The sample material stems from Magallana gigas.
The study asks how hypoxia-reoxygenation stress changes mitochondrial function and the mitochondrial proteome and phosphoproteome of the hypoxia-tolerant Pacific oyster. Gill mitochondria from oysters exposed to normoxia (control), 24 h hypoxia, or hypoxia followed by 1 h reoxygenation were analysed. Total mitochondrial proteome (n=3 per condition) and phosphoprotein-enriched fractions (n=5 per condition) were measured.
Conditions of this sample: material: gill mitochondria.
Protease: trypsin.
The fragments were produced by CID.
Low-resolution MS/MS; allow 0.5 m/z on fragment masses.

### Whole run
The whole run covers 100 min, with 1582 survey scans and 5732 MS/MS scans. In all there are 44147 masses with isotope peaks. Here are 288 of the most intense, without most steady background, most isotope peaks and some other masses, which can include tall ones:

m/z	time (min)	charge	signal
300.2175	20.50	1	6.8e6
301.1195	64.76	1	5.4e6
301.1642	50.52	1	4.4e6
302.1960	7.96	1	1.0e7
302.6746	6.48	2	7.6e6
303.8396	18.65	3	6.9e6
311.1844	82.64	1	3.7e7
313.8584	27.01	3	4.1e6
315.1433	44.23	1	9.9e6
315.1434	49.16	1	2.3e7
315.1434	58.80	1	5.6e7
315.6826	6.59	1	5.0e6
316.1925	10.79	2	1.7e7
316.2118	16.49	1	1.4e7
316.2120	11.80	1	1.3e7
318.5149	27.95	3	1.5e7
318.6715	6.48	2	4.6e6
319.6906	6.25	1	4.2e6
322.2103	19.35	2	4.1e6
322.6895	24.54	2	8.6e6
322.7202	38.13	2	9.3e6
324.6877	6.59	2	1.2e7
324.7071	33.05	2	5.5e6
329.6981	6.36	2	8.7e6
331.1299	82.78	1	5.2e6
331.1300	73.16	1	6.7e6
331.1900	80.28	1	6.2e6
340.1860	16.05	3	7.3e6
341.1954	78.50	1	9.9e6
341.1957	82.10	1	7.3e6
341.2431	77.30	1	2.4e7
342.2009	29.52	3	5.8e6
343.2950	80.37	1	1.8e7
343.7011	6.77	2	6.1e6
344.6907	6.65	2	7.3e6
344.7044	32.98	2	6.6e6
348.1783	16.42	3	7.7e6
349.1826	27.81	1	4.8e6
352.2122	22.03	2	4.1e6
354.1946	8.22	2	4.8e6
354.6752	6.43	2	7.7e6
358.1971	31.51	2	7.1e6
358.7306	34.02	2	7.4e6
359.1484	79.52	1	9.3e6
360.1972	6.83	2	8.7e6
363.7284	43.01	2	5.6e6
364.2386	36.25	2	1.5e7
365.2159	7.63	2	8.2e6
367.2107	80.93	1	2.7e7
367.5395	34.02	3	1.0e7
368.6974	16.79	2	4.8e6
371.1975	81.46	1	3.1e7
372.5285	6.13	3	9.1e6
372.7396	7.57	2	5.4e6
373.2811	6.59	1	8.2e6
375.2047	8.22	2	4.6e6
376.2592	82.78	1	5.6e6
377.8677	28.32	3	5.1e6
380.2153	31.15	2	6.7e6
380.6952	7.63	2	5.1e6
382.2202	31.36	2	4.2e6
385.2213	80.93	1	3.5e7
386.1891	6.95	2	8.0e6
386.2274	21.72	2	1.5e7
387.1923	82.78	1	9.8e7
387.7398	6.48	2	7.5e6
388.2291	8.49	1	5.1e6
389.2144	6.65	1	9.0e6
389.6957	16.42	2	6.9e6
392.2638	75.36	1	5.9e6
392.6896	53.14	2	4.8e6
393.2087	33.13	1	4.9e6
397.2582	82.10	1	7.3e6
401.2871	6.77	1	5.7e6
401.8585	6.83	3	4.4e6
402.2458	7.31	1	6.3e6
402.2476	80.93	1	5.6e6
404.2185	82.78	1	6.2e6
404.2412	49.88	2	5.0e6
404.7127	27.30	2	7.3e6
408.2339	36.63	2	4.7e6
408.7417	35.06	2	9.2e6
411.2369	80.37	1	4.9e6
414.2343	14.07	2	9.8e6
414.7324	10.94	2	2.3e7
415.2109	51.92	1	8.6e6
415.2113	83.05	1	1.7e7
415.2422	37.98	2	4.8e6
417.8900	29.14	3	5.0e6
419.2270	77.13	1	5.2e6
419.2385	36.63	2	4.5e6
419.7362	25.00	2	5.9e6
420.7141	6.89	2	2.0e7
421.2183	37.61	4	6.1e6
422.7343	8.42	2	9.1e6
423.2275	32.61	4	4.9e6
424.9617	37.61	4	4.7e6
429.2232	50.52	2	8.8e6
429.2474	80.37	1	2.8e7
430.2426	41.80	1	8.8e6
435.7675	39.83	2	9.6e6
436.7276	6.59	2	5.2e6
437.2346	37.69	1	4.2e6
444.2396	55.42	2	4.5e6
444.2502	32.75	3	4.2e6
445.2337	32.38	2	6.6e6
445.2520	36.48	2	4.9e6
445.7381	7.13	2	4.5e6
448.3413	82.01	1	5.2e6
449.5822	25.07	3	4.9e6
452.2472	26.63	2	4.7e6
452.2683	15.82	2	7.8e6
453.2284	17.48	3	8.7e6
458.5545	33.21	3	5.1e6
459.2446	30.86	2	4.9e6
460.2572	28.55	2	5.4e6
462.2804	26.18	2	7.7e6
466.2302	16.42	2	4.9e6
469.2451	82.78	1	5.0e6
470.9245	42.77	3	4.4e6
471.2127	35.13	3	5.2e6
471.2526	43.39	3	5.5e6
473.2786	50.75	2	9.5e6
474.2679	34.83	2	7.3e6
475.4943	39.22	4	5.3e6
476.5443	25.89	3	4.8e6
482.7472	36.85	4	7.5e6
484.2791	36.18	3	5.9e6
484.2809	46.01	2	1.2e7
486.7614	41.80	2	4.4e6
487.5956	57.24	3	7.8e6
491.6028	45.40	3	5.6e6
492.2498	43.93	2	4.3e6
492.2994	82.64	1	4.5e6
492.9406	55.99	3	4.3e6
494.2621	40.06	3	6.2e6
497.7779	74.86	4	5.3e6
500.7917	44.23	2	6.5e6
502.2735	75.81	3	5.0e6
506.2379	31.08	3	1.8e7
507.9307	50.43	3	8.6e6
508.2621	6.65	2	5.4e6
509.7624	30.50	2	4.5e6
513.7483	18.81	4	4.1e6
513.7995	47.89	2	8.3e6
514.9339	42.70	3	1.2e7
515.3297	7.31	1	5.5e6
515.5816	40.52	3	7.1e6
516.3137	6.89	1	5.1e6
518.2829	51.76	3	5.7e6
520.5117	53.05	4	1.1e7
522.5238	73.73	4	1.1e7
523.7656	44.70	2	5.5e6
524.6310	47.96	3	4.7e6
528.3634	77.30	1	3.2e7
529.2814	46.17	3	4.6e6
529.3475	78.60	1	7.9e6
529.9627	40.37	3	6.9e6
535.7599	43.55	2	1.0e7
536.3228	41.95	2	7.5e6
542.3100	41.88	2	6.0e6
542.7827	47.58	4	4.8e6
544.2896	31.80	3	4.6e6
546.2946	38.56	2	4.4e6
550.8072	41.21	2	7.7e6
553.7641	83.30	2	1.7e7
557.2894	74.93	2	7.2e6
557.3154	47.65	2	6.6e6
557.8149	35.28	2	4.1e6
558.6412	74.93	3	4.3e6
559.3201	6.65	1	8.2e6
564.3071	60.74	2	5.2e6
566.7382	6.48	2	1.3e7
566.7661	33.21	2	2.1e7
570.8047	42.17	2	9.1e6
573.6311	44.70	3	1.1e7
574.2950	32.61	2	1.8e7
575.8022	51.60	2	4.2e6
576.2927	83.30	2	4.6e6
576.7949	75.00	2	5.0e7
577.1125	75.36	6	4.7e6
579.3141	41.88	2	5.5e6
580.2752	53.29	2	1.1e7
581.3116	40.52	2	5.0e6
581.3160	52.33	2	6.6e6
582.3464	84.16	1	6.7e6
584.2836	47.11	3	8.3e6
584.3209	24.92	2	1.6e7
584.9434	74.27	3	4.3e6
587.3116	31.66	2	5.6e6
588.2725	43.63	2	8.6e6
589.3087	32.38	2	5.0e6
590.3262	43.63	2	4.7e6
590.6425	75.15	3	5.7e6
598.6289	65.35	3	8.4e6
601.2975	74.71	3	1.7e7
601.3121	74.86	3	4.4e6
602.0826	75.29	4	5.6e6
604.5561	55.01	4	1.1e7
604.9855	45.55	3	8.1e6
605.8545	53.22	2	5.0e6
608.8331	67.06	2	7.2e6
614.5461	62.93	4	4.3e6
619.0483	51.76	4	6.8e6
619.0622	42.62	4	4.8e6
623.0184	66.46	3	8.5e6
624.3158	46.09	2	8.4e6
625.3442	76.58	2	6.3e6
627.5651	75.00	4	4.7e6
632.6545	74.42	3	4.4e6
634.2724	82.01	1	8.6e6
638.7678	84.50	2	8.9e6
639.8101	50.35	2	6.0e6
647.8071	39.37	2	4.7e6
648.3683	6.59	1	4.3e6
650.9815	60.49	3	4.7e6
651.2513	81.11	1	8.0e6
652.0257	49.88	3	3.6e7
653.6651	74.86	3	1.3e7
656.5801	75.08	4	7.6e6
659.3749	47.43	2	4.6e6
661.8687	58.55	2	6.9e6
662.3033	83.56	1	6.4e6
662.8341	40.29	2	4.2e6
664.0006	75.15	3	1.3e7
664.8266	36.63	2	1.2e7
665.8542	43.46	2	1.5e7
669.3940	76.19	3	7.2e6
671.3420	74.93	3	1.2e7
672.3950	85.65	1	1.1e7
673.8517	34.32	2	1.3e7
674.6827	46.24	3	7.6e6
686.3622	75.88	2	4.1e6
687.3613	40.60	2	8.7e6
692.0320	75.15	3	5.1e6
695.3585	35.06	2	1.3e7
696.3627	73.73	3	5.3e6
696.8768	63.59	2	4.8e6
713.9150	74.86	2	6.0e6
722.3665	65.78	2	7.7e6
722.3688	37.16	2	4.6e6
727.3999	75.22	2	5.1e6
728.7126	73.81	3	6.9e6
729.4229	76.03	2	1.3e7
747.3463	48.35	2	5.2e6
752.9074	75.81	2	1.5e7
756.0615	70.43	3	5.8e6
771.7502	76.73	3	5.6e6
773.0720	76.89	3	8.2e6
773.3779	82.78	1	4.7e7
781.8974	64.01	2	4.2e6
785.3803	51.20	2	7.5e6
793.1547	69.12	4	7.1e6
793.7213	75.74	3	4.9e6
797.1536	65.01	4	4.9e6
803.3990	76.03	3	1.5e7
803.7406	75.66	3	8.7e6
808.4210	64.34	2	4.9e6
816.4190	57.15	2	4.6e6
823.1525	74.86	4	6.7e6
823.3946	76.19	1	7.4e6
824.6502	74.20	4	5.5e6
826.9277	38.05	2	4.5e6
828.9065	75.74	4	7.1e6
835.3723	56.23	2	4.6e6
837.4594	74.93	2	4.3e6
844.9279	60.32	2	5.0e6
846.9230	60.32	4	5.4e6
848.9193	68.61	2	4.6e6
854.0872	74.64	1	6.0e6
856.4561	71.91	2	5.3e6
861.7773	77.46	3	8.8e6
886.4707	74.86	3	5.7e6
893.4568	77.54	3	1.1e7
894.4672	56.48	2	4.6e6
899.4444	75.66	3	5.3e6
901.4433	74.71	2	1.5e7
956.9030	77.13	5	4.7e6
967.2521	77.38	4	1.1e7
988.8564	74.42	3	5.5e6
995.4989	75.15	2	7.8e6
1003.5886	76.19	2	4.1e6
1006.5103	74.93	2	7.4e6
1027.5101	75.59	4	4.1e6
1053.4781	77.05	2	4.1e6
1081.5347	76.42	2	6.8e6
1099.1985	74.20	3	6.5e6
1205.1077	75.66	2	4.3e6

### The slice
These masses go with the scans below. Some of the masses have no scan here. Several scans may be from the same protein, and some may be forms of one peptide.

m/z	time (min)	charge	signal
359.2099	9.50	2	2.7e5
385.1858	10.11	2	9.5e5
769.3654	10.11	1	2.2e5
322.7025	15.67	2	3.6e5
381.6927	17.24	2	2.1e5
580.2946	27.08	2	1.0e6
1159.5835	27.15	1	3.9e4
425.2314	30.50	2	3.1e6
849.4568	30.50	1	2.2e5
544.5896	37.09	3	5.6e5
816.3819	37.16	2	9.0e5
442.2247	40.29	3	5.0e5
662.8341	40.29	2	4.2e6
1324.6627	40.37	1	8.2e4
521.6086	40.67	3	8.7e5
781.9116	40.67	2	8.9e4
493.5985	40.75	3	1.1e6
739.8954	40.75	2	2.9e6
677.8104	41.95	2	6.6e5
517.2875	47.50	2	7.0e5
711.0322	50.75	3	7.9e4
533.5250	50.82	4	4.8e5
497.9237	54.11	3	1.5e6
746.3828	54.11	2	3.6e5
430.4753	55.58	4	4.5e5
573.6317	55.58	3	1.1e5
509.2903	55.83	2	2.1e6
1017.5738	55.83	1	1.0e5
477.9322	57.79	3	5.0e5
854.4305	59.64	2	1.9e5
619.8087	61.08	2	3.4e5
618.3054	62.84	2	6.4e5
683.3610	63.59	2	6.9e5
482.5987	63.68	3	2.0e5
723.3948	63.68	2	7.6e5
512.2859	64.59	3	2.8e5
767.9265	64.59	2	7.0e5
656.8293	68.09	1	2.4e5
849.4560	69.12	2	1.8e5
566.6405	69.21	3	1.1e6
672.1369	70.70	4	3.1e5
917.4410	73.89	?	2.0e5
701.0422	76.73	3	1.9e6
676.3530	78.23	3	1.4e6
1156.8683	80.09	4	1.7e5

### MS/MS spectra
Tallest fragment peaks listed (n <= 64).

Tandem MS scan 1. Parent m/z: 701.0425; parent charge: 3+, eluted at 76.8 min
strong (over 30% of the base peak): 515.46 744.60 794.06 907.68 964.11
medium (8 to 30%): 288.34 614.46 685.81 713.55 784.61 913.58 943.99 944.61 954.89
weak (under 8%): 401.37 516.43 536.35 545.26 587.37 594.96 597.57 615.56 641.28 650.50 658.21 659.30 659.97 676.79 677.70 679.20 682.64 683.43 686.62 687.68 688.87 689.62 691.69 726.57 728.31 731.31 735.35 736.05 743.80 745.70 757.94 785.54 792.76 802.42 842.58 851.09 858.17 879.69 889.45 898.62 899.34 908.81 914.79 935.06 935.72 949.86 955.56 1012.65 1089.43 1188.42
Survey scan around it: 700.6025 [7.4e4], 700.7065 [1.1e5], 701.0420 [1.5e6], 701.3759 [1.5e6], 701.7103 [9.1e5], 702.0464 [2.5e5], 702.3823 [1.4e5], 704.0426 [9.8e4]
Peak identities:
y2	288.34
y3	401.37
y4	515.46
y5	614.46
y6	713.55
y7	784.61
y8	913.58
y9	1012.65
y17++	879.69
y18++	943.99
b5	587.37
b8	802.42
b9	889.45
b12++	594.96
b15++	744.60
b16++	794.06
b17++	851.09
b18++	907.68
b19++	964.11
b14-H2O++	685.81
b19-H2O++	954.89
y4 iso1	516.43
y5 iso1	615.56
y7 iso1	785.54
Interpretation: TIENEASGSTVVEAVVNLLR
How sure: very high
Competing matches: -
Source protein: Fibropellin-1 (A0A8W8MEQ3, Magallana gigas)

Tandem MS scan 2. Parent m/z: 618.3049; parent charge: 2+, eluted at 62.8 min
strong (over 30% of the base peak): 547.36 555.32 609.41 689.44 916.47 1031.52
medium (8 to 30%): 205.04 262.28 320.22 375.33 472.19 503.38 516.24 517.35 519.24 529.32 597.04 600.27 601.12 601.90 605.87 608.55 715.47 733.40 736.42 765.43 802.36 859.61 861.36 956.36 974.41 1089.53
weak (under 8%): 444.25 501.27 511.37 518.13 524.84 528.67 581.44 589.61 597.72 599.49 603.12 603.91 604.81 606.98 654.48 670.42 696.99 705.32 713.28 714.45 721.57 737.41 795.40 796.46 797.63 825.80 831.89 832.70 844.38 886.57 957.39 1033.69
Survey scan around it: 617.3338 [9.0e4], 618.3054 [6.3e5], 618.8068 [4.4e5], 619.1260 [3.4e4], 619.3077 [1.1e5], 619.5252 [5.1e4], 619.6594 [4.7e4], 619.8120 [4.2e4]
Peak identities:
y2	262.28
y3	375.33
y4	503.38
y5	689.44
y6	802.36
y7	859.61
y8	916.47
y9	1031.52
y9++	516.24
b2	205.04
b3	320.22
b6	547.36
b7	733.40
b8	861.36
b9	974.41
b10	1089.53
b6-H2O	529.32
b7-H2O	715.47
b8-NH3	844.38
prec-H2O++	609.41
Interpretation: GFDGGIWQIDK
How sure: very high
Competing matches: -
Source protein: Fibropellin-1 (A0A8W8MEQ3, Magallana gigas)

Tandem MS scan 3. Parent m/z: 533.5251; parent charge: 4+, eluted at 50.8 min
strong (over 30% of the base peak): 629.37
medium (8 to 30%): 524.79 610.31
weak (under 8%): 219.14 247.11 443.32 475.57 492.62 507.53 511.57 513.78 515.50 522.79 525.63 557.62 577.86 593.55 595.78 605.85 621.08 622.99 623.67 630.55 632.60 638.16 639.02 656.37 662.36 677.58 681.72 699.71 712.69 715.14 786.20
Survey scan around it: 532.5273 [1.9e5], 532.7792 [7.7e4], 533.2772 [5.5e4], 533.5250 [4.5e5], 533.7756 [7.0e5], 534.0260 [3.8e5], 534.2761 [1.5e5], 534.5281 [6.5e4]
Peak identities:
y14++	786.20
y17+++	629.37
b2	247.11
a2	219.14
Interpretation: FVTNVFATDKDKGDYGVVR
How sure: high
Competing matches: -
Source protein: Cadherin domain-containing protein (A0A8W8LX26, Magallana gigas)

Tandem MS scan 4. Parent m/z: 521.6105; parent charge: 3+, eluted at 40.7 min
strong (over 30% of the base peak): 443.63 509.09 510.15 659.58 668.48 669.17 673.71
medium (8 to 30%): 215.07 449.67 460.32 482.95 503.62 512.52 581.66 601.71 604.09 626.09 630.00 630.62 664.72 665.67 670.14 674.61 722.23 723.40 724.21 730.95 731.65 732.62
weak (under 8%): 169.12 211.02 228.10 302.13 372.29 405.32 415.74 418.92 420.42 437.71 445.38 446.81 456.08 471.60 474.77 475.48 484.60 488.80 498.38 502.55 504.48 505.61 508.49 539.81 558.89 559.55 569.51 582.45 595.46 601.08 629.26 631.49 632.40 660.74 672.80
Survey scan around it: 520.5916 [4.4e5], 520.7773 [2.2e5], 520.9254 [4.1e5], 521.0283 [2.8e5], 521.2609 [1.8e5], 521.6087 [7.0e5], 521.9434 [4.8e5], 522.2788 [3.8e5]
Peak identities:
y6++	418.92
y9++	604.09
y10++	668.48
y11++	732.62
b2	228.10
b10++	630.62
y10-H2O++	659.58
Interpretation: VQEQELLQKYER
How sure: very high
Competing matches: -
Source protein: MICOS complex subunit MIC60 (A0A8W8IMY3, Magallana gigas)

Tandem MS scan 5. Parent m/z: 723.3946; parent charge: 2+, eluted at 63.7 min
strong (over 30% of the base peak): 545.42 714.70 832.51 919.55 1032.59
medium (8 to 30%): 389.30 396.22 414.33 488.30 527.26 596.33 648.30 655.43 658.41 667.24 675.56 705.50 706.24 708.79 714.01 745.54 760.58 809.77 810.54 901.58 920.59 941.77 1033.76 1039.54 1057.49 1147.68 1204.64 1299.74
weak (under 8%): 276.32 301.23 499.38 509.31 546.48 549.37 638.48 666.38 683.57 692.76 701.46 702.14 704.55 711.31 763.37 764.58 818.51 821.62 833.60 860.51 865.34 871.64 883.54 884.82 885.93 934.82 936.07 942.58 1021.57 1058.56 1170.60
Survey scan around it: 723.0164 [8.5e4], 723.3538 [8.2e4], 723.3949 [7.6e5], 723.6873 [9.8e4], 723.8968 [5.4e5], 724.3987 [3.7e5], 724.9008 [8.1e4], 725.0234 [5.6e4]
Peak identities:
y2	276.32
y3	389.30
y4	488.30
y5	545.42
y6	658.41
y7	745.54
y8	832.51
y9	919.55
y10	1032.59
y11	1147.68
y12	1204.64
y13++	638.48
y14++	667.24
b5	414.33
b6	527.26
b8	701.46
b12	1057.49
b13	1170.60
b14	1299.74
b5-H2O	396.22
b6-H2O	509.31
b7-H2O	596.33
b10-H2O	883.54
b12-H2O	1039.54
a6	499.38
b10 or y9-H2O	901.58
prec-H2O++	714.70
y5 iso1	546.48
y8 iso1	833.60
y9 iso1	920.59
y10 iso1	1033.76
b12 iso1	1058.56
Interpretation: IGAGDLSSSLGVLEK
How sure: very high
Competing matches: -
Source protein: Latrophilin-3 (A0A8W8NT09, Magallana gigas)

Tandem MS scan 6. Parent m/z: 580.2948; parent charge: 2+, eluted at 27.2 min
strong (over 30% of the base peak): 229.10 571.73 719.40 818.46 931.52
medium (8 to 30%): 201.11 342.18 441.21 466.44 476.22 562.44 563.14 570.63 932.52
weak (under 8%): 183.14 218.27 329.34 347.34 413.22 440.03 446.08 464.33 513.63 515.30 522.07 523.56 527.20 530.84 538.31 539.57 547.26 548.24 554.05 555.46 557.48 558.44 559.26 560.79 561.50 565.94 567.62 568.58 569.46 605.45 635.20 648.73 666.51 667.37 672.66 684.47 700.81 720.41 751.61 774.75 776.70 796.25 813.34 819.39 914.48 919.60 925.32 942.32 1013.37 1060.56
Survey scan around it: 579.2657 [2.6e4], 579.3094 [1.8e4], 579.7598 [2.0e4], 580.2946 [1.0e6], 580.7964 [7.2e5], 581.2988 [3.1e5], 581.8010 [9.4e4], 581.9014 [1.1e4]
Peak identities:
y2	218.27
y3	347.34
y4	476.22
y5	605.45
y6	719.40
y7	818.46
y8	931.52
y8++	466.44
y9++	530.84
b2	229.10
b3	342.18
b4	441.21
b5	555.46
b6	684.47
b7	813.34
b8	942.32
b9	1013.37
b5-NH3	538.31
b6-NH3	667.37
b7-NH3	796.25
b8-NH3	925.32
a4	413.22
a2 or y2-NH3	201.11
prec-H2O++	571.73
y6 iso1	720.41
y7 iso1	819.39
y8 iso1	932.52
Interpretation: VEIVNEEEAK
How sure: very high
Competing matches: -
Source protein: Fibropellin-1 (A0A8W8MEQ3, Magallana gigas)

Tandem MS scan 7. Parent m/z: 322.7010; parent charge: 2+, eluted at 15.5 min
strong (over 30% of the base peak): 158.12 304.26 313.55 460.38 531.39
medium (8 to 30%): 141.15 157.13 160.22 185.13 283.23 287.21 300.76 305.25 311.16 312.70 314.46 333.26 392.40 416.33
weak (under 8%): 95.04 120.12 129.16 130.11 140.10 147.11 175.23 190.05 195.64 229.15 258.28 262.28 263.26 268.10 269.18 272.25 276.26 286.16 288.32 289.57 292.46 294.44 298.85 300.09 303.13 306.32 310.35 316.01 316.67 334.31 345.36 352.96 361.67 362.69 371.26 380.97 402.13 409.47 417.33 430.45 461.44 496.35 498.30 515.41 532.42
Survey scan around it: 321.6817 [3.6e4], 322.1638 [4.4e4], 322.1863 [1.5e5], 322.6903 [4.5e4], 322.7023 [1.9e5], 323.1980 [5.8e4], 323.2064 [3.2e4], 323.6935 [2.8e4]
Peak identities: none
Interpretation: no peptide assigned

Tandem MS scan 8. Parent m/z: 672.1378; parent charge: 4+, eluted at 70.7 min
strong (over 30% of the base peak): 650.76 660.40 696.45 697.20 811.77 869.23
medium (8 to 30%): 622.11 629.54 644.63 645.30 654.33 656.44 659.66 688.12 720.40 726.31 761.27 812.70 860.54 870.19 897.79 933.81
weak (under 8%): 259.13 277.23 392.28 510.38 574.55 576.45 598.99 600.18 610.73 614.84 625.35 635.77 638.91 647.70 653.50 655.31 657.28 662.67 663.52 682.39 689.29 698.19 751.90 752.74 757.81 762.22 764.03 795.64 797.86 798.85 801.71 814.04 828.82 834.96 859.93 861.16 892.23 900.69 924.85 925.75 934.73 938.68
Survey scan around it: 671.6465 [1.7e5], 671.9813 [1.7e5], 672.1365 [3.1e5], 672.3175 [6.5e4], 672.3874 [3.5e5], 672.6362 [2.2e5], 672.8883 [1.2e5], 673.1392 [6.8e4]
Peak identities: none
Interpretation: no confident match

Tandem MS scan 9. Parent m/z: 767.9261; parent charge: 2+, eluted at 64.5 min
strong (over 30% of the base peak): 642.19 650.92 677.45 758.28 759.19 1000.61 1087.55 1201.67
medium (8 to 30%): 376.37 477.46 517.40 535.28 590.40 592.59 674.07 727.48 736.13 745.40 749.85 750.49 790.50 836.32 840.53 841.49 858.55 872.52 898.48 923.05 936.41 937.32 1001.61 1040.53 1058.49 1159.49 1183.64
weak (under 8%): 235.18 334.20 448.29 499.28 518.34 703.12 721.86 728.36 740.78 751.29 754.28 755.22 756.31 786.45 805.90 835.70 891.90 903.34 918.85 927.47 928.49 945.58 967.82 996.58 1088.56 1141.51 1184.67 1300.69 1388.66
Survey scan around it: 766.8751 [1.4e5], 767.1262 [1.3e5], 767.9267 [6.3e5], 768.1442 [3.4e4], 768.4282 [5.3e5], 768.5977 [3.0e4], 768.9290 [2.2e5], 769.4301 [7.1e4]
Peak identities:
y3	376.37
y4	477.46
y5	590.40
y6	677.45
y7	790.50
y9	1000.61
y10	1087.55
y11	1201.67
y12	1300.69
y12++	650.92
b2	235.18
b3	334.20
b4	448.29
b5	535.28
b7	745.40
b8	858.55
b9	945.58
b10	1058.49
b13	1388.66
y11-H2O	1183.64
y11-H2O++	592.59
b5-H2O	517.40
b7-H2O	727.48
b8-H2O	840.53
b9-H2O	927.47
b9-NH3	928.49
b10-H2O	1040.53
b11-H2O	1141.51
prec-H2O++	759.19
y9 iso1	1001.61
y10 iso1	1088.56
Interpretation: SFVNSPILSLTTQK
How sure: very high
Competing matches: -
Source protein: Latrophilin-3 (A0A8W8NT09, Magallana gigas)

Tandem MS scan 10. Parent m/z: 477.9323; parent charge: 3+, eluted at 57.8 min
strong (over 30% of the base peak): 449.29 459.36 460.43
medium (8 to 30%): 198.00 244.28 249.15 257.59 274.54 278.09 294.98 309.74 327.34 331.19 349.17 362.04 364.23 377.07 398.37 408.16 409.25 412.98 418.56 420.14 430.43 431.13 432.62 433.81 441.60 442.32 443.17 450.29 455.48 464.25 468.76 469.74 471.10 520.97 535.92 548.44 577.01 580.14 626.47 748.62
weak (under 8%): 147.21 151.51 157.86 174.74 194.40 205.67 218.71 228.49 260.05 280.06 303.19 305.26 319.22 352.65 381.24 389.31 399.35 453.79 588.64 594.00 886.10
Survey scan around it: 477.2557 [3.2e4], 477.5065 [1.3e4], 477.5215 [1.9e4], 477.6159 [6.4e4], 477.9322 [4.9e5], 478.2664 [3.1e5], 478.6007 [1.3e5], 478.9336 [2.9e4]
Peak identities: none
Interpretation: no reliable match

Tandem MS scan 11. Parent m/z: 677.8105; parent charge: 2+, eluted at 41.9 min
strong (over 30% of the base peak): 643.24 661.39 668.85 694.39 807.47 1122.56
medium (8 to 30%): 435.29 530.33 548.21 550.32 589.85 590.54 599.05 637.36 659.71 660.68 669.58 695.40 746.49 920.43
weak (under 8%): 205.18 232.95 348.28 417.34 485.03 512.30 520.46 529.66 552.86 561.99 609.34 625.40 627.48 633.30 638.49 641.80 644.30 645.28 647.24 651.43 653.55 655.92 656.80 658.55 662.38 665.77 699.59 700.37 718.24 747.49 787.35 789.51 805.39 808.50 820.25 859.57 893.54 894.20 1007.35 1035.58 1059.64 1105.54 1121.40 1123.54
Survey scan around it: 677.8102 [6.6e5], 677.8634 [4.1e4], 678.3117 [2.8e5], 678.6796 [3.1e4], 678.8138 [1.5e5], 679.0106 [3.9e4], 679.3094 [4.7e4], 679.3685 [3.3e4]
Peak identities:
y3	348.28
y5	550.32
y6	637.36
y7	694.39
y8	807.47
y10	1035.58
y11	1122.56
y12++	627.48
b5	548.21
b6	661.39
b8	805.39
b10	1007.35
b11	1121.40
y8-H2O	789.51
y11-NH3	1105.54
b5-H2O	530.33
b7-H2O	700.37
b8-H2O	787.35
a2	205.18
y4 or b4	435.29
b9 or y9	920.43
prec-H2O++	668.85
y6 iso1	638.49
b6 iso1	662.38
y7 iso1	695.40
y8 iso1	808.50
y11 iso1	1123.54
Interpretation: TMSDILGSDSNSK
How sure: very high
Competing matches: -
Source protein: Latrophilin-3 (A0A8W8NT09, Magallana gigas)

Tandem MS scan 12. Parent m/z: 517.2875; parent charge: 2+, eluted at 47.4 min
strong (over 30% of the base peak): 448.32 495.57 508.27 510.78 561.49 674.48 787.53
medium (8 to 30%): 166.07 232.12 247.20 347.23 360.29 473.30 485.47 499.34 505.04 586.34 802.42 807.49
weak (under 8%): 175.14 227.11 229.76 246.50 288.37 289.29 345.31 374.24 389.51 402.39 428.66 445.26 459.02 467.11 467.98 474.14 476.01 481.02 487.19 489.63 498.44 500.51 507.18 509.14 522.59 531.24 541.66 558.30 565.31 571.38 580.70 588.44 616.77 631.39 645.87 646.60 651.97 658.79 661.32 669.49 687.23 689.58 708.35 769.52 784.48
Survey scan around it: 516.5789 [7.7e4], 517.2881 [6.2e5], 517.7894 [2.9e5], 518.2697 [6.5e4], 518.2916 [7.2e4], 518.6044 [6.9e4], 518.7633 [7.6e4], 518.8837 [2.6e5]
Peak identities:
y1	175.14
y2	232.12
y3	347.23
y4	448.32
y5	561.49
y6	674.48
y7	787.53
b2	247.20
b3	360.29
b4	473.30
b5	586.34
b7	802.42
y7-H2O	769.52
b6-H2O	669.49
b7-H2O	784.48
prec-H2O++	508.27
b4 iso1	474.14
Interpretation: VM(+15.99)LLLTDGR
How sure: very high
Competing matches: -
Source protein: a variant or close relative of Fibropellin-1 (A0A8W8MEQ3, Magallana gigas)

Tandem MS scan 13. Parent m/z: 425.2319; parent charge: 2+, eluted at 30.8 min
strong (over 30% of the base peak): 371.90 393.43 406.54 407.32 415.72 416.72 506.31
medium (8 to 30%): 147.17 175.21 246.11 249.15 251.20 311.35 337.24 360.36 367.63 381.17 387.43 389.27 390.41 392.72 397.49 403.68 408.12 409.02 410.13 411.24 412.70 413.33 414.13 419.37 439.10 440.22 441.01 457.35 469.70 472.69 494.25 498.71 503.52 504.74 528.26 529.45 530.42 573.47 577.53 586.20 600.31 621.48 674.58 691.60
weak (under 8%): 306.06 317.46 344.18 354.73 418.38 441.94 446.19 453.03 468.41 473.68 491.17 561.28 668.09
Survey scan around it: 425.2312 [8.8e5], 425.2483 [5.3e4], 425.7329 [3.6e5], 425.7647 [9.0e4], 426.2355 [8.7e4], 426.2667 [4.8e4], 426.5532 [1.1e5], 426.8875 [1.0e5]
Peak identities:
y1	175.21
y2	246.11
y3	393.43
y4	506.31
y5	577.53
y6	691.60
b4	344.18
b5	457.35
prec-H2O++	416.72
Interpretation: TGNALFAR
How sure: very high
Competing matches: -
Source protein: Fibropellin-1 (A0A8W8MEQ3, Magallana gigas)

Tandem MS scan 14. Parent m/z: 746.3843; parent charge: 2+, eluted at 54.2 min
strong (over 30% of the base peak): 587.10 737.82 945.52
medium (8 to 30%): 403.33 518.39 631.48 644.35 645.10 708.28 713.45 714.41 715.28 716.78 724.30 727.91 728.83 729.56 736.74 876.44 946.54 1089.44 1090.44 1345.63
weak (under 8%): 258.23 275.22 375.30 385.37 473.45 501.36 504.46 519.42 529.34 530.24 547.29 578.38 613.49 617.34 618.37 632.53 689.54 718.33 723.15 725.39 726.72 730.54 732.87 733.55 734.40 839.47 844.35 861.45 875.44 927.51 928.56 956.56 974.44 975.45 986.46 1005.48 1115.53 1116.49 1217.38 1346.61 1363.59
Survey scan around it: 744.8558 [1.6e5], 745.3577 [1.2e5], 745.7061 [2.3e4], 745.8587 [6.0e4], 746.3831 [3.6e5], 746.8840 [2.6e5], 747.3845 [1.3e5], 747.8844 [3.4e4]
Relative to scan 2, this peptide measures about 256.16 Da heavier. Shared peaks include scan 2's b6, b8, b9 and b10. Moved by the same mass, divided by the ion's charge: that scan's y2 to 518.39 (y4 here), y3 to 631.48 (y5 here), y5 to 945.52 (y7 here), y7 to 1115.53 (y9 here), y9++ to 644.35 (y11++ here).
Peak identities:
y2	275.22
y3	403.33
y4	518.39
y5	631.48
y7	945.52
y7++	473.45
y9	1115.53
y10++	587.10
y11++	644.35
b6	547.29
b8	861.45
b9	974.44
b10	1089.44
b12	1345.63
y2-NH3	258.23
y3-H2O	385.37
y4-NH3	501.36
y5-H2O	613.49
y7-H2O	927.51
y7-NH3	928.56
b6-H2O	529.34
b7-H2O	715.28
b8-NH3	844.35
b9-H2O	956.56
prec-H2O++	737.82
y5 iso1	632.53
y7 iso1	946.54
b9 iso1	975.45
b10 iso1	1090.44
y9 iso1	1116.49
b12 iso1	1346.61
Interpretation: GFDGGIWQIDKQK
How sure: very high
Competing matches: -
Source protein: Fibropellin-1 (A0A8W8MEQ3, Magallana gigas)

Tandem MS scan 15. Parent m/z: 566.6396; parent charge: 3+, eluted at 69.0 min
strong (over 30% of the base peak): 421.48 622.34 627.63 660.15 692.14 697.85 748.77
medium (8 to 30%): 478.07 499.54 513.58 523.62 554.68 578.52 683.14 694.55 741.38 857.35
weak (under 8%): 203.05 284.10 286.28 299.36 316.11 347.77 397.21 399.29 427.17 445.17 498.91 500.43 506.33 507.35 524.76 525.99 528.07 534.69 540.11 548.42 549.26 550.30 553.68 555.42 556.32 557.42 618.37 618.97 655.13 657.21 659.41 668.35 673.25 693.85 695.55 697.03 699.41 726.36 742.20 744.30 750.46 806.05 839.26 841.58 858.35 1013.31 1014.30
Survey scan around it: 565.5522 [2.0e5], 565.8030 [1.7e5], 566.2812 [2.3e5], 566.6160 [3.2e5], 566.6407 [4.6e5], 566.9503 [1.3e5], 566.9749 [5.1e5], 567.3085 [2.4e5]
Peak identities:
y6	694.55
y7	841.58
y7++	421.48
y8++	478.07
y9++	513.58
y11++	627.63
y12++	692.14
y13++	748.77
y13+++	499.54
y14++	806.05
b2	203.05
b3	316.11
b4	445.17
b6	673.25
b7	744.30
b8	857.35
y12-H2O++	683.14
b4-H2O	427.17
y6 iso1	695.55
b8 iso1	858.35
Interpretation: SDLEEVALFPHVLTK
How sure: very high
Competing matches: -
Source protein: Uncharacterized protein (A0A8W8LIF9, Magallana gigas)

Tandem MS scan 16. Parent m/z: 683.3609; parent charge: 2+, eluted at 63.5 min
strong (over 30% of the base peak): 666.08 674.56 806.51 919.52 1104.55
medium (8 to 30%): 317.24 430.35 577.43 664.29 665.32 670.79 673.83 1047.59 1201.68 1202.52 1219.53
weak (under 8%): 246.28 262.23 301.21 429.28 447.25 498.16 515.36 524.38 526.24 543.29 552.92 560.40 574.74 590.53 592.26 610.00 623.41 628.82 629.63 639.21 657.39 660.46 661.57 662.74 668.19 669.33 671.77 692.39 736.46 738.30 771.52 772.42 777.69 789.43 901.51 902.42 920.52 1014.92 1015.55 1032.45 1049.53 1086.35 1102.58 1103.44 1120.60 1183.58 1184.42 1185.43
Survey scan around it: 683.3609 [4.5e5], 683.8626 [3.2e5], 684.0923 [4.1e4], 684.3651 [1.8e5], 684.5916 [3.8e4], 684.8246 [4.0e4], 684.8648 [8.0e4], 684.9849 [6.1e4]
Peak identities:
y2	246.28
y3	317.24
y4	430.35
y5	577.43
y6	692.39
y7	806.51
y8	919.52
y9	1047.59
y9++	524.38
y10	1104.55
y10++	552.92
y11++	610.00
b2	262.23
b4	447.25
b9	1049.53
b10	1120.60
b11	1219.53
y8-H2O	901.51
b3-H2O	301.21
b4-H2O	429.28
b5-NH3	543.29
b6-NH3	657.39
b7-NH3	772.42
b9-NH3	1032.45
b10-H2O	1102.58
b11-NH3	1202.52
b11-H2O or y11-NH3	1201.68
prec-H2O++	674.56
y8 iso1	920.52
Interpretation: FNGQLNDFLAVK
How sure: very high
Competing matches: -
Source protein: Fibropellin-1 (A0A8W8MEQ3, Magallana gigas)

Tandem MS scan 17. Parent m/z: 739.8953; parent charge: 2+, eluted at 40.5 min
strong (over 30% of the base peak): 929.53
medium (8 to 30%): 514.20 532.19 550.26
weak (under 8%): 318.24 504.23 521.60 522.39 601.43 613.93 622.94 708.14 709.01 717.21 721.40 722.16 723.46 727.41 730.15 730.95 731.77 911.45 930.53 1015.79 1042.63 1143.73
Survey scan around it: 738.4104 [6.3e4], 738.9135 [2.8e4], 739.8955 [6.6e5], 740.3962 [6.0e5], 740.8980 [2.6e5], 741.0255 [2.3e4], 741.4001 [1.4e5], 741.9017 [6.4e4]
Peak identities:
y9	929.53
b5	550.26
y5-NH3	514.20
b5-H2O	532.19
a5	522.39
Interpretation: YATTIPTSINAQAK
How sure: high
Competing matches: -
Source protein: Fibropellin-1 (A0A8W8MEQ3, Magallana gigas)

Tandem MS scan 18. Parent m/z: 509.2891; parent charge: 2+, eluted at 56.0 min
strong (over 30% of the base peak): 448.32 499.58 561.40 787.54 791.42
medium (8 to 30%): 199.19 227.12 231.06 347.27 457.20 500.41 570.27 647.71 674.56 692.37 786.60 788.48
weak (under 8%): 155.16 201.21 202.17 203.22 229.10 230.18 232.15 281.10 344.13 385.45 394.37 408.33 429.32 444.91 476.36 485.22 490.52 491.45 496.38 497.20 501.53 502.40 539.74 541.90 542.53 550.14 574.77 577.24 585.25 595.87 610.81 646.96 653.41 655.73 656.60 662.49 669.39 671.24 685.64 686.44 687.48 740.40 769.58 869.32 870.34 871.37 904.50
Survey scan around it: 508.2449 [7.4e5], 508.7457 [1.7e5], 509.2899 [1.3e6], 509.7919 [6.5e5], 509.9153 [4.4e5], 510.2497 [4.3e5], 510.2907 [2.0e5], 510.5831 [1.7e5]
Against scan 12, the neutral mass is about 16.00 Da lighter. The peaks in common include scan 12's y3, y4, y5, y6 and y7. Moved by the same mass: that scan's b2 to 231.06, b3 to 344.13, b4 to 457.20, b5 to 570.27, b7 to 786.60.
Peak identities:
y3	347.27
y4	448.32
y5	561.40
y6	674.56
y7	787.54
y7++	394.37
b2	231.06
b3	344.13
b4	457.20
b5	570.27
b7	786.60
y7-H2O	769.58
b6-H2O	653.41
a2	203.22
a4	429.32
y7 iso1	788.48
Interpretation: VMLLLTDGR
How sure: very high
Competing matches: -
Source protein: a variant or close relative of Fibropellin-1 (A0A8W8MEQ3, Magallana gigas)

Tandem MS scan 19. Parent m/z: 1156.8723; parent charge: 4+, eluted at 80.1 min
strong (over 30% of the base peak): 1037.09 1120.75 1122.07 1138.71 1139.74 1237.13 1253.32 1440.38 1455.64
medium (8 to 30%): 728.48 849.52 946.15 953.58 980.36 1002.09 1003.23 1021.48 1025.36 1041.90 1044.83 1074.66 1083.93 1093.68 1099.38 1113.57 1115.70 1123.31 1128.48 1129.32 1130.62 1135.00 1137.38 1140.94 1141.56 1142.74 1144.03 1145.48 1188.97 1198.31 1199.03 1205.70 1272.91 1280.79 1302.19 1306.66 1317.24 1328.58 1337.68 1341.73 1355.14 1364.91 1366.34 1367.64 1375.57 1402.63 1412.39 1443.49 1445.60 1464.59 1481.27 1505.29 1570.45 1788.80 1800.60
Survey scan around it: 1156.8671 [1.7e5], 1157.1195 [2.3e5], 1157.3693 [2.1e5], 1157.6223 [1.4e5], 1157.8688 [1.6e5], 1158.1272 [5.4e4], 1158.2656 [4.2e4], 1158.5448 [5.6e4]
Peak identities: none
Interpretation: none found

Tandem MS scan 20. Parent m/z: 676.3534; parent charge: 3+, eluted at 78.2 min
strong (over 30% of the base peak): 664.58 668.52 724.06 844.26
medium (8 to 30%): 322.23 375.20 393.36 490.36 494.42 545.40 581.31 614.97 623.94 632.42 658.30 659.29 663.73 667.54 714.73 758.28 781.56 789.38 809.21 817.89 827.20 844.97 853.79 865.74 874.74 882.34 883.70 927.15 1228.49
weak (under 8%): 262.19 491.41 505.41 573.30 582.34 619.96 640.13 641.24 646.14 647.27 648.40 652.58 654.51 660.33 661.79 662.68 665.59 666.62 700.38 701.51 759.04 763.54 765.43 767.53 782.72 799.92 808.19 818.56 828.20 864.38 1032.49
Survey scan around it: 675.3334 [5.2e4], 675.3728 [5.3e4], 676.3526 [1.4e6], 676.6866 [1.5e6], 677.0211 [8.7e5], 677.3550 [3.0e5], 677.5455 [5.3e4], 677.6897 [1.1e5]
Peak identities:
y2	322.23
y3	393.36
y4	494.42
y5	581.31
y6	668.52
y7	781.56
y8	882.34
y11++	619.96
y15++	827.20
y16++	883.70
b2	262.19
b7	789.38
b9	1032.49
b11++	623.94
b13++	724.06
b14++	767.53
b16++	853.79
b17++	927.15
y7-H2O	763.54
y16-H2O++	874.74
b11-H2O++	614.97
b15-H2O++	809.21
b3 or y3-H2O	375.20
y5 iso1	582.34
y7 iso1	782.72
Interpretation: NFLSDLVDQLTISSTAFR
How sure: very high
Competing matches: -
Source protein: Fibropellin-1 (A0A8W8MEQ3, Magallana gigas)

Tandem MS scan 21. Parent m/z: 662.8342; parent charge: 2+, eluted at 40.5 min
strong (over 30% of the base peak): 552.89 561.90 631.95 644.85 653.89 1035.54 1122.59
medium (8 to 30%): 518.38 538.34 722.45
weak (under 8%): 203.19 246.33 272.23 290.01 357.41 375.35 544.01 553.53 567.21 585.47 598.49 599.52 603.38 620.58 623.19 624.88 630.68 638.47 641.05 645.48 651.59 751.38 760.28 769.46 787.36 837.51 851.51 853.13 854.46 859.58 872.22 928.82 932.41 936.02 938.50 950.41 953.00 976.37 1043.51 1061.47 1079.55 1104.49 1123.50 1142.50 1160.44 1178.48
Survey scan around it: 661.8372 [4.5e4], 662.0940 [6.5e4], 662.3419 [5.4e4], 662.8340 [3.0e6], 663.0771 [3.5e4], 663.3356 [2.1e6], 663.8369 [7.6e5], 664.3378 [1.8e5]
Peak identities:
y2	246.33
y3	375.35
y4	538.34
y5	651.59
y6	722.45
y7	851.51
y8	938.50
y9	1035.54
y9++	518.38
y10	1122.59
y10++	561.90
b2	203.19
b6	603.38
b8	787.36
b9	950.41
b10	1079.55
b11	1178.48
y3-H2O	357.41
y10-H2O++	552.89
b3-H2O	272.23
b6-H2O	585.47
b8-H2O	769.46
b9-H2O	932.41
b10-H2O	1061.47
prec-H2O++	653.89
y10 iso1	1123.50
Interpretation: TTSPSEALYEVK
How sure: very high
Competing matches: -
Source protein: Fibropellin-1 (A0A8W8MEQ3, Magallana gigas)

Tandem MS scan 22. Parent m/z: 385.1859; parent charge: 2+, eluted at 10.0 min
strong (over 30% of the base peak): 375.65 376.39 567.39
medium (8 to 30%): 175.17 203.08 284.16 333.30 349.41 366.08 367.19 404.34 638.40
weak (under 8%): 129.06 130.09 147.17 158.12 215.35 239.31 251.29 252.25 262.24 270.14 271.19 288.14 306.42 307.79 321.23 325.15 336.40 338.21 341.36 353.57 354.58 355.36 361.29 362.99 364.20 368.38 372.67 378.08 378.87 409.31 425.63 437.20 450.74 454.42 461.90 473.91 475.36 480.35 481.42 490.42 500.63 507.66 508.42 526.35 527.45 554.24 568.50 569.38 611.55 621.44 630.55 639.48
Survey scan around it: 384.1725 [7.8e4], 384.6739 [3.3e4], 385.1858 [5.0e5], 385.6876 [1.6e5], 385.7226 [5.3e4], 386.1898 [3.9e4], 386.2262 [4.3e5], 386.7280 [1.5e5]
Peak identities:
y2	262.24
y3	333.30
y4	404.34
y5	567.39
y5++	284.16
y6	638.40
b2	203.08
b3	366.08
b4	437.20
y1-NH3	158.12
a3	338.21
y1 or a2	175.17
prec-H2O++	376.39
y5 iso1	568.50
y6 iso1	639.48
Interpretation: MAYAASR
How sure: very high
Competing matches: -
Source protein: Fibropellin-1 (A0A8W8MEQ3, Magallana gigas)

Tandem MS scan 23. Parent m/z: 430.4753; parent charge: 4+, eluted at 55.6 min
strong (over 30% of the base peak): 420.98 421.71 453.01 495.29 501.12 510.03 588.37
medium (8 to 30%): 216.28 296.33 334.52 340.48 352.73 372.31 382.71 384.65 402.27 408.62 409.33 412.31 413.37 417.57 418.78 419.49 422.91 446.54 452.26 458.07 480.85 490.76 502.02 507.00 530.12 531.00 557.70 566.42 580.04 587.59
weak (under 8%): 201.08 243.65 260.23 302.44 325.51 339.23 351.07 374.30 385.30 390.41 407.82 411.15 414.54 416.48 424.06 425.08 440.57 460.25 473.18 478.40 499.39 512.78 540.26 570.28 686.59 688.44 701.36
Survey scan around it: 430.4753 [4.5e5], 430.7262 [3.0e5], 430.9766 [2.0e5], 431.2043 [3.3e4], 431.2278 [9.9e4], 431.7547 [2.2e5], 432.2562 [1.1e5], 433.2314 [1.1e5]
Peak identities:
y6++	352.73
y7++	409.33
y8++	453.01
y9++	510.03
y9+++	340.48
y10++	566.42
y11+++	420.98
b2	201.08
b5	588.37
b6	701.36
b5-H2O	570.28
y5++ or y8-H2O+++	296.33
Interpretation: LSEEELNSLIAHAHR
How sure: very high
Competing matches: -
Source protein: MICOS complex subunit MIC60 (A0A8W8IMY3, Magallana gigas)

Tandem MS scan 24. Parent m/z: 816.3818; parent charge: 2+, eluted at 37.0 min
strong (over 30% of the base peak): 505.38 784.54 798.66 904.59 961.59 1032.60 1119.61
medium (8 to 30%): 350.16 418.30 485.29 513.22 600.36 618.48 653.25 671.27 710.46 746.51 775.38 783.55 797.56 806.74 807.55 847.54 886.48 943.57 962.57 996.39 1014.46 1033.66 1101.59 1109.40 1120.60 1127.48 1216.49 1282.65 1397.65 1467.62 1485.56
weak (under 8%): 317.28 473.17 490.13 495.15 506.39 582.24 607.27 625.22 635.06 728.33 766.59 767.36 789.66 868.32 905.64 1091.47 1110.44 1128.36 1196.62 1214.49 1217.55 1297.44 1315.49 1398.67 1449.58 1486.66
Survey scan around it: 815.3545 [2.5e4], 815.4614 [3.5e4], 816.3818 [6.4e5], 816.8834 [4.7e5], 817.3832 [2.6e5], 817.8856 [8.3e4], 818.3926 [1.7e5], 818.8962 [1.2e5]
Peak identities:
y3	317.28
y4	418.30
y5	505.38
y6	618.48
y7	746.51
y8	847.54
y9	904.59
y10	961.59
y11	1032.60
y12	1119.61
y13	1282.65
y14	1397.65
b3	350.16
b4	513.22
b6	671.27
b7	728.33
b10	1014.46
b11	1127.48
b12	1214.49
b13	1315.49
b15	1485.56
y10-H2O	943.57
y12-H2O	1101.59
b4-H2O	495.15
b5-H2O	582.24
b6-H2O	653.25
b8-H2O	767.36
b9-H2O	868.32
b10-H2O	996.39
b11-H2O	1109.40
b12-H2O	1196.62
b13-H2O	1297.44
b15-H2O	1467.62
a4	485.29
b5 or y6-H2O	600.36
b9 or y9-H2O	886.48
prec-H2O++	807.55
y5 iso1	506.39
y9 iso1	905.64
y10 iso1	962.57
y11 iso1	1033.66
y12 iso1	1120.60
b11 iso1	1128.36
y14 iso1	1398.67
b15 iso1	1486.66
Interpretation: SM(+15.99)DYSAGGTQISTGIK
How sure: very high
Competing matches: -
Source protein: Fibropellin-1 (A0A8W8MEQ3, Magallana gigas)

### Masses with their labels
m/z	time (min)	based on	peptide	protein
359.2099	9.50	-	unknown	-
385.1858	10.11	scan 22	MAYAASR	Fibropellin-1 (A0A8W8MEQ3)
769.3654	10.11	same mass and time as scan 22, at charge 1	MAYAASR	Fibropellin-1 (A0A8W8MEQ3)
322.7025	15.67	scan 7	unknown	-
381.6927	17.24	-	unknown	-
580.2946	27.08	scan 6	VEIVNEEEAK	Fibropellin-1 (A0A8W8MEQ3)
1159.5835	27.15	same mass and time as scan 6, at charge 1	VEIVNEEEAK	Fibropellin-1 (A0A8W8MEQ3)
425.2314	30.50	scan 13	TGNALFAR	Fibropellin-1 (A0A8W8MEQ3)
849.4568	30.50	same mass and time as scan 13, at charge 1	TGNALFAR	Fibropellin-1 (A0A8W8MEQ3)
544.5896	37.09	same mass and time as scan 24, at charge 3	SM(+15.99)DYSAGGTQISTGIK	Fibropellin-1 (A0A8W8MEQ3)
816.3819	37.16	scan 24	SM(+15.99)DYSAGGTQISTGIK	Fibropellin-1 (A0A8W8MEQ3)
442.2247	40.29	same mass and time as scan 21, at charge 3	TTSPSEALYEVK	Fibropellin-1 (A0A8W8MEQ3)
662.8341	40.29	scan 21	TTSPSEALYEVK	Fibropellin-1 (A0A8W8MEQ3)
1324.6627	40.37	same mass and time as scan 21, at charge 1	TTSPSEALYEVK	Fibropellin-1 (A0A8W8MEQ3)
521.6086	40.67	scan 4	VQEQELLQKYER	MICOS complex subunit MIC60 (A0A8W8IMY3)
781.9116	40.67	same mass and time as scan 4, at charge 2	VQEQELLQKYER	MICOS complex subunit MIC60 (A0A8W8IMY3)
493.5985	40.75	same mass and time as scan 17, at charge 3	YATTIPTSINAQAK	Fibropellin-1 (A0A8W8MEQ3)
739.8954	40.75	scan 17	YATTIPTSINAQAK	Fibropellin-1 (A0A8W8MEQ3)
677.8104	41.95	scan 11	TMSDILGSDSNSK	Latrophilin-3 (A0A8W8NT09)
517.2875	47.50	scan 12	VM(+15.99)LLLTDGR	a variant or close relative of Fibropellin-1 (A0A8W8MEQ3)
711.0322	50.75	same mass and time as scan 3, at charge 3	FVTNVFATDKDKGDYGVVR	Cadherin domain-containing protein (A0A8W8LX26)
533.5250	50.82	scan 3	FVTNVFATDKDKGDYGVVR	Cadherin domain-containing protein (A0A8W8LX26)
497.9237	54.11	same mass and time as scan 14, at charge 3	GFDGGIWQIDKQK	Fibropellin-1 (A0A8W8MEQ3)
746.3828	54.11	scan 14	GFDGGIWQIDKQK	Fibropellin-1 (A0A8W8MEQ3)
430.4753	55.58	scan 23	LSEEELNSLIAHAHR	MICOS complex subunit MIC60 (A0A8W8IMY3)
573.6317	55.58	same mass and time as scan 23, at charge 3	LSEEELNSLIAHAHR	MICOS complex subunit MIC60 (A0A8W8IMY3)
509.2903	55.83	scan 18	VMLLLTDGR	a variant or close relative of Fibropellin-1 (A0A8W8MEQ3)
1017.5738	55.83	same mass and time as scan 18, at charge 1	VMLLLTDGR	a variant or close relative of Fibropellin-1 (A0A8W8MEQ3)
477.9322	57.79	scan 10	unknown	-
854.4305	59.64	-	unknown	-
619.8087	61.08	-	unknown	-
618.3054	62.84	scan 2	GFDGGIWQIDK	Fibropellin-1 (A0A8W8MEQ3)
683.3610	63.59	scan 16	FNGQLNDFLAVK	Fibropellin-1 (A0A8W8MEQ3)
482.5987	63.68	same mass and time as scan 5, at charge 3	IGAGDLSSSLGVLEK	Latrophilin-3 (A0A8W8NT09)
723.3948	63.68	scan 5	IGAGDLSSSLGVLEK	Latrophilin-3 (A0A8W8NT09)
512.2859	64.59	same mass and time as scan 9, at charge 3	SFVNSPILSLTTQK	Latrophilin-3 (A0A8W8NT09)
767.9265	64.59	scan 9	SFVNSPILSLTTQK	Latrophilin-3 (A0A8W8NT09)
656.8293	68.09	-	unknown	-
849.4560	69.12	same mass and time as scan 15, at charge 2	SDLEEVALFPHVLTK	Uncharacterized protein (A0A8W8LIF9)
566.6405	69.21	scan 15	SDLEEVALFPHVLTK	Uncharacterized protein (A0A8W8LIF9)
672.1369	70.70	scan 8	unknown	-
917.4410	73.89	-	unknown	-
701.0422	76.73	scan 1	TIENEASGSTVVEAVVNLLR	Fibropellin-1 (A0A8W8MEQ3)
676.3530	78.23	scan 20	NFLSDLVDQLTISSTAFR	Fibropellin-1 (A0A8W8MEQ3)
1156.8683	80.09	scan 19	unknown	-

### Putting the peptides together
- Scans 1, 2, 6, 12, 13, 14, 16, 17, 18, 20, 21, 22 and 24: 12 peptides of Fibropellin-1 (A0A8W8MEQ3, Magallana gigas) or of its close relatives.
- Scans 4 and 23: 2 peptides of MICOS complex subunit MIC60 (A0A8W8IMY3, Magallana gigas). These scans cover residues 337-351 and 441-452 of its 691 residues.
- Scans 5, 9 and 11: 3 peptides of Latrophilin-3 (A0A8W8NT09, Magallana gigas). These scans cover residues 165-179, 310-322 and 336-349 of its 770 residues.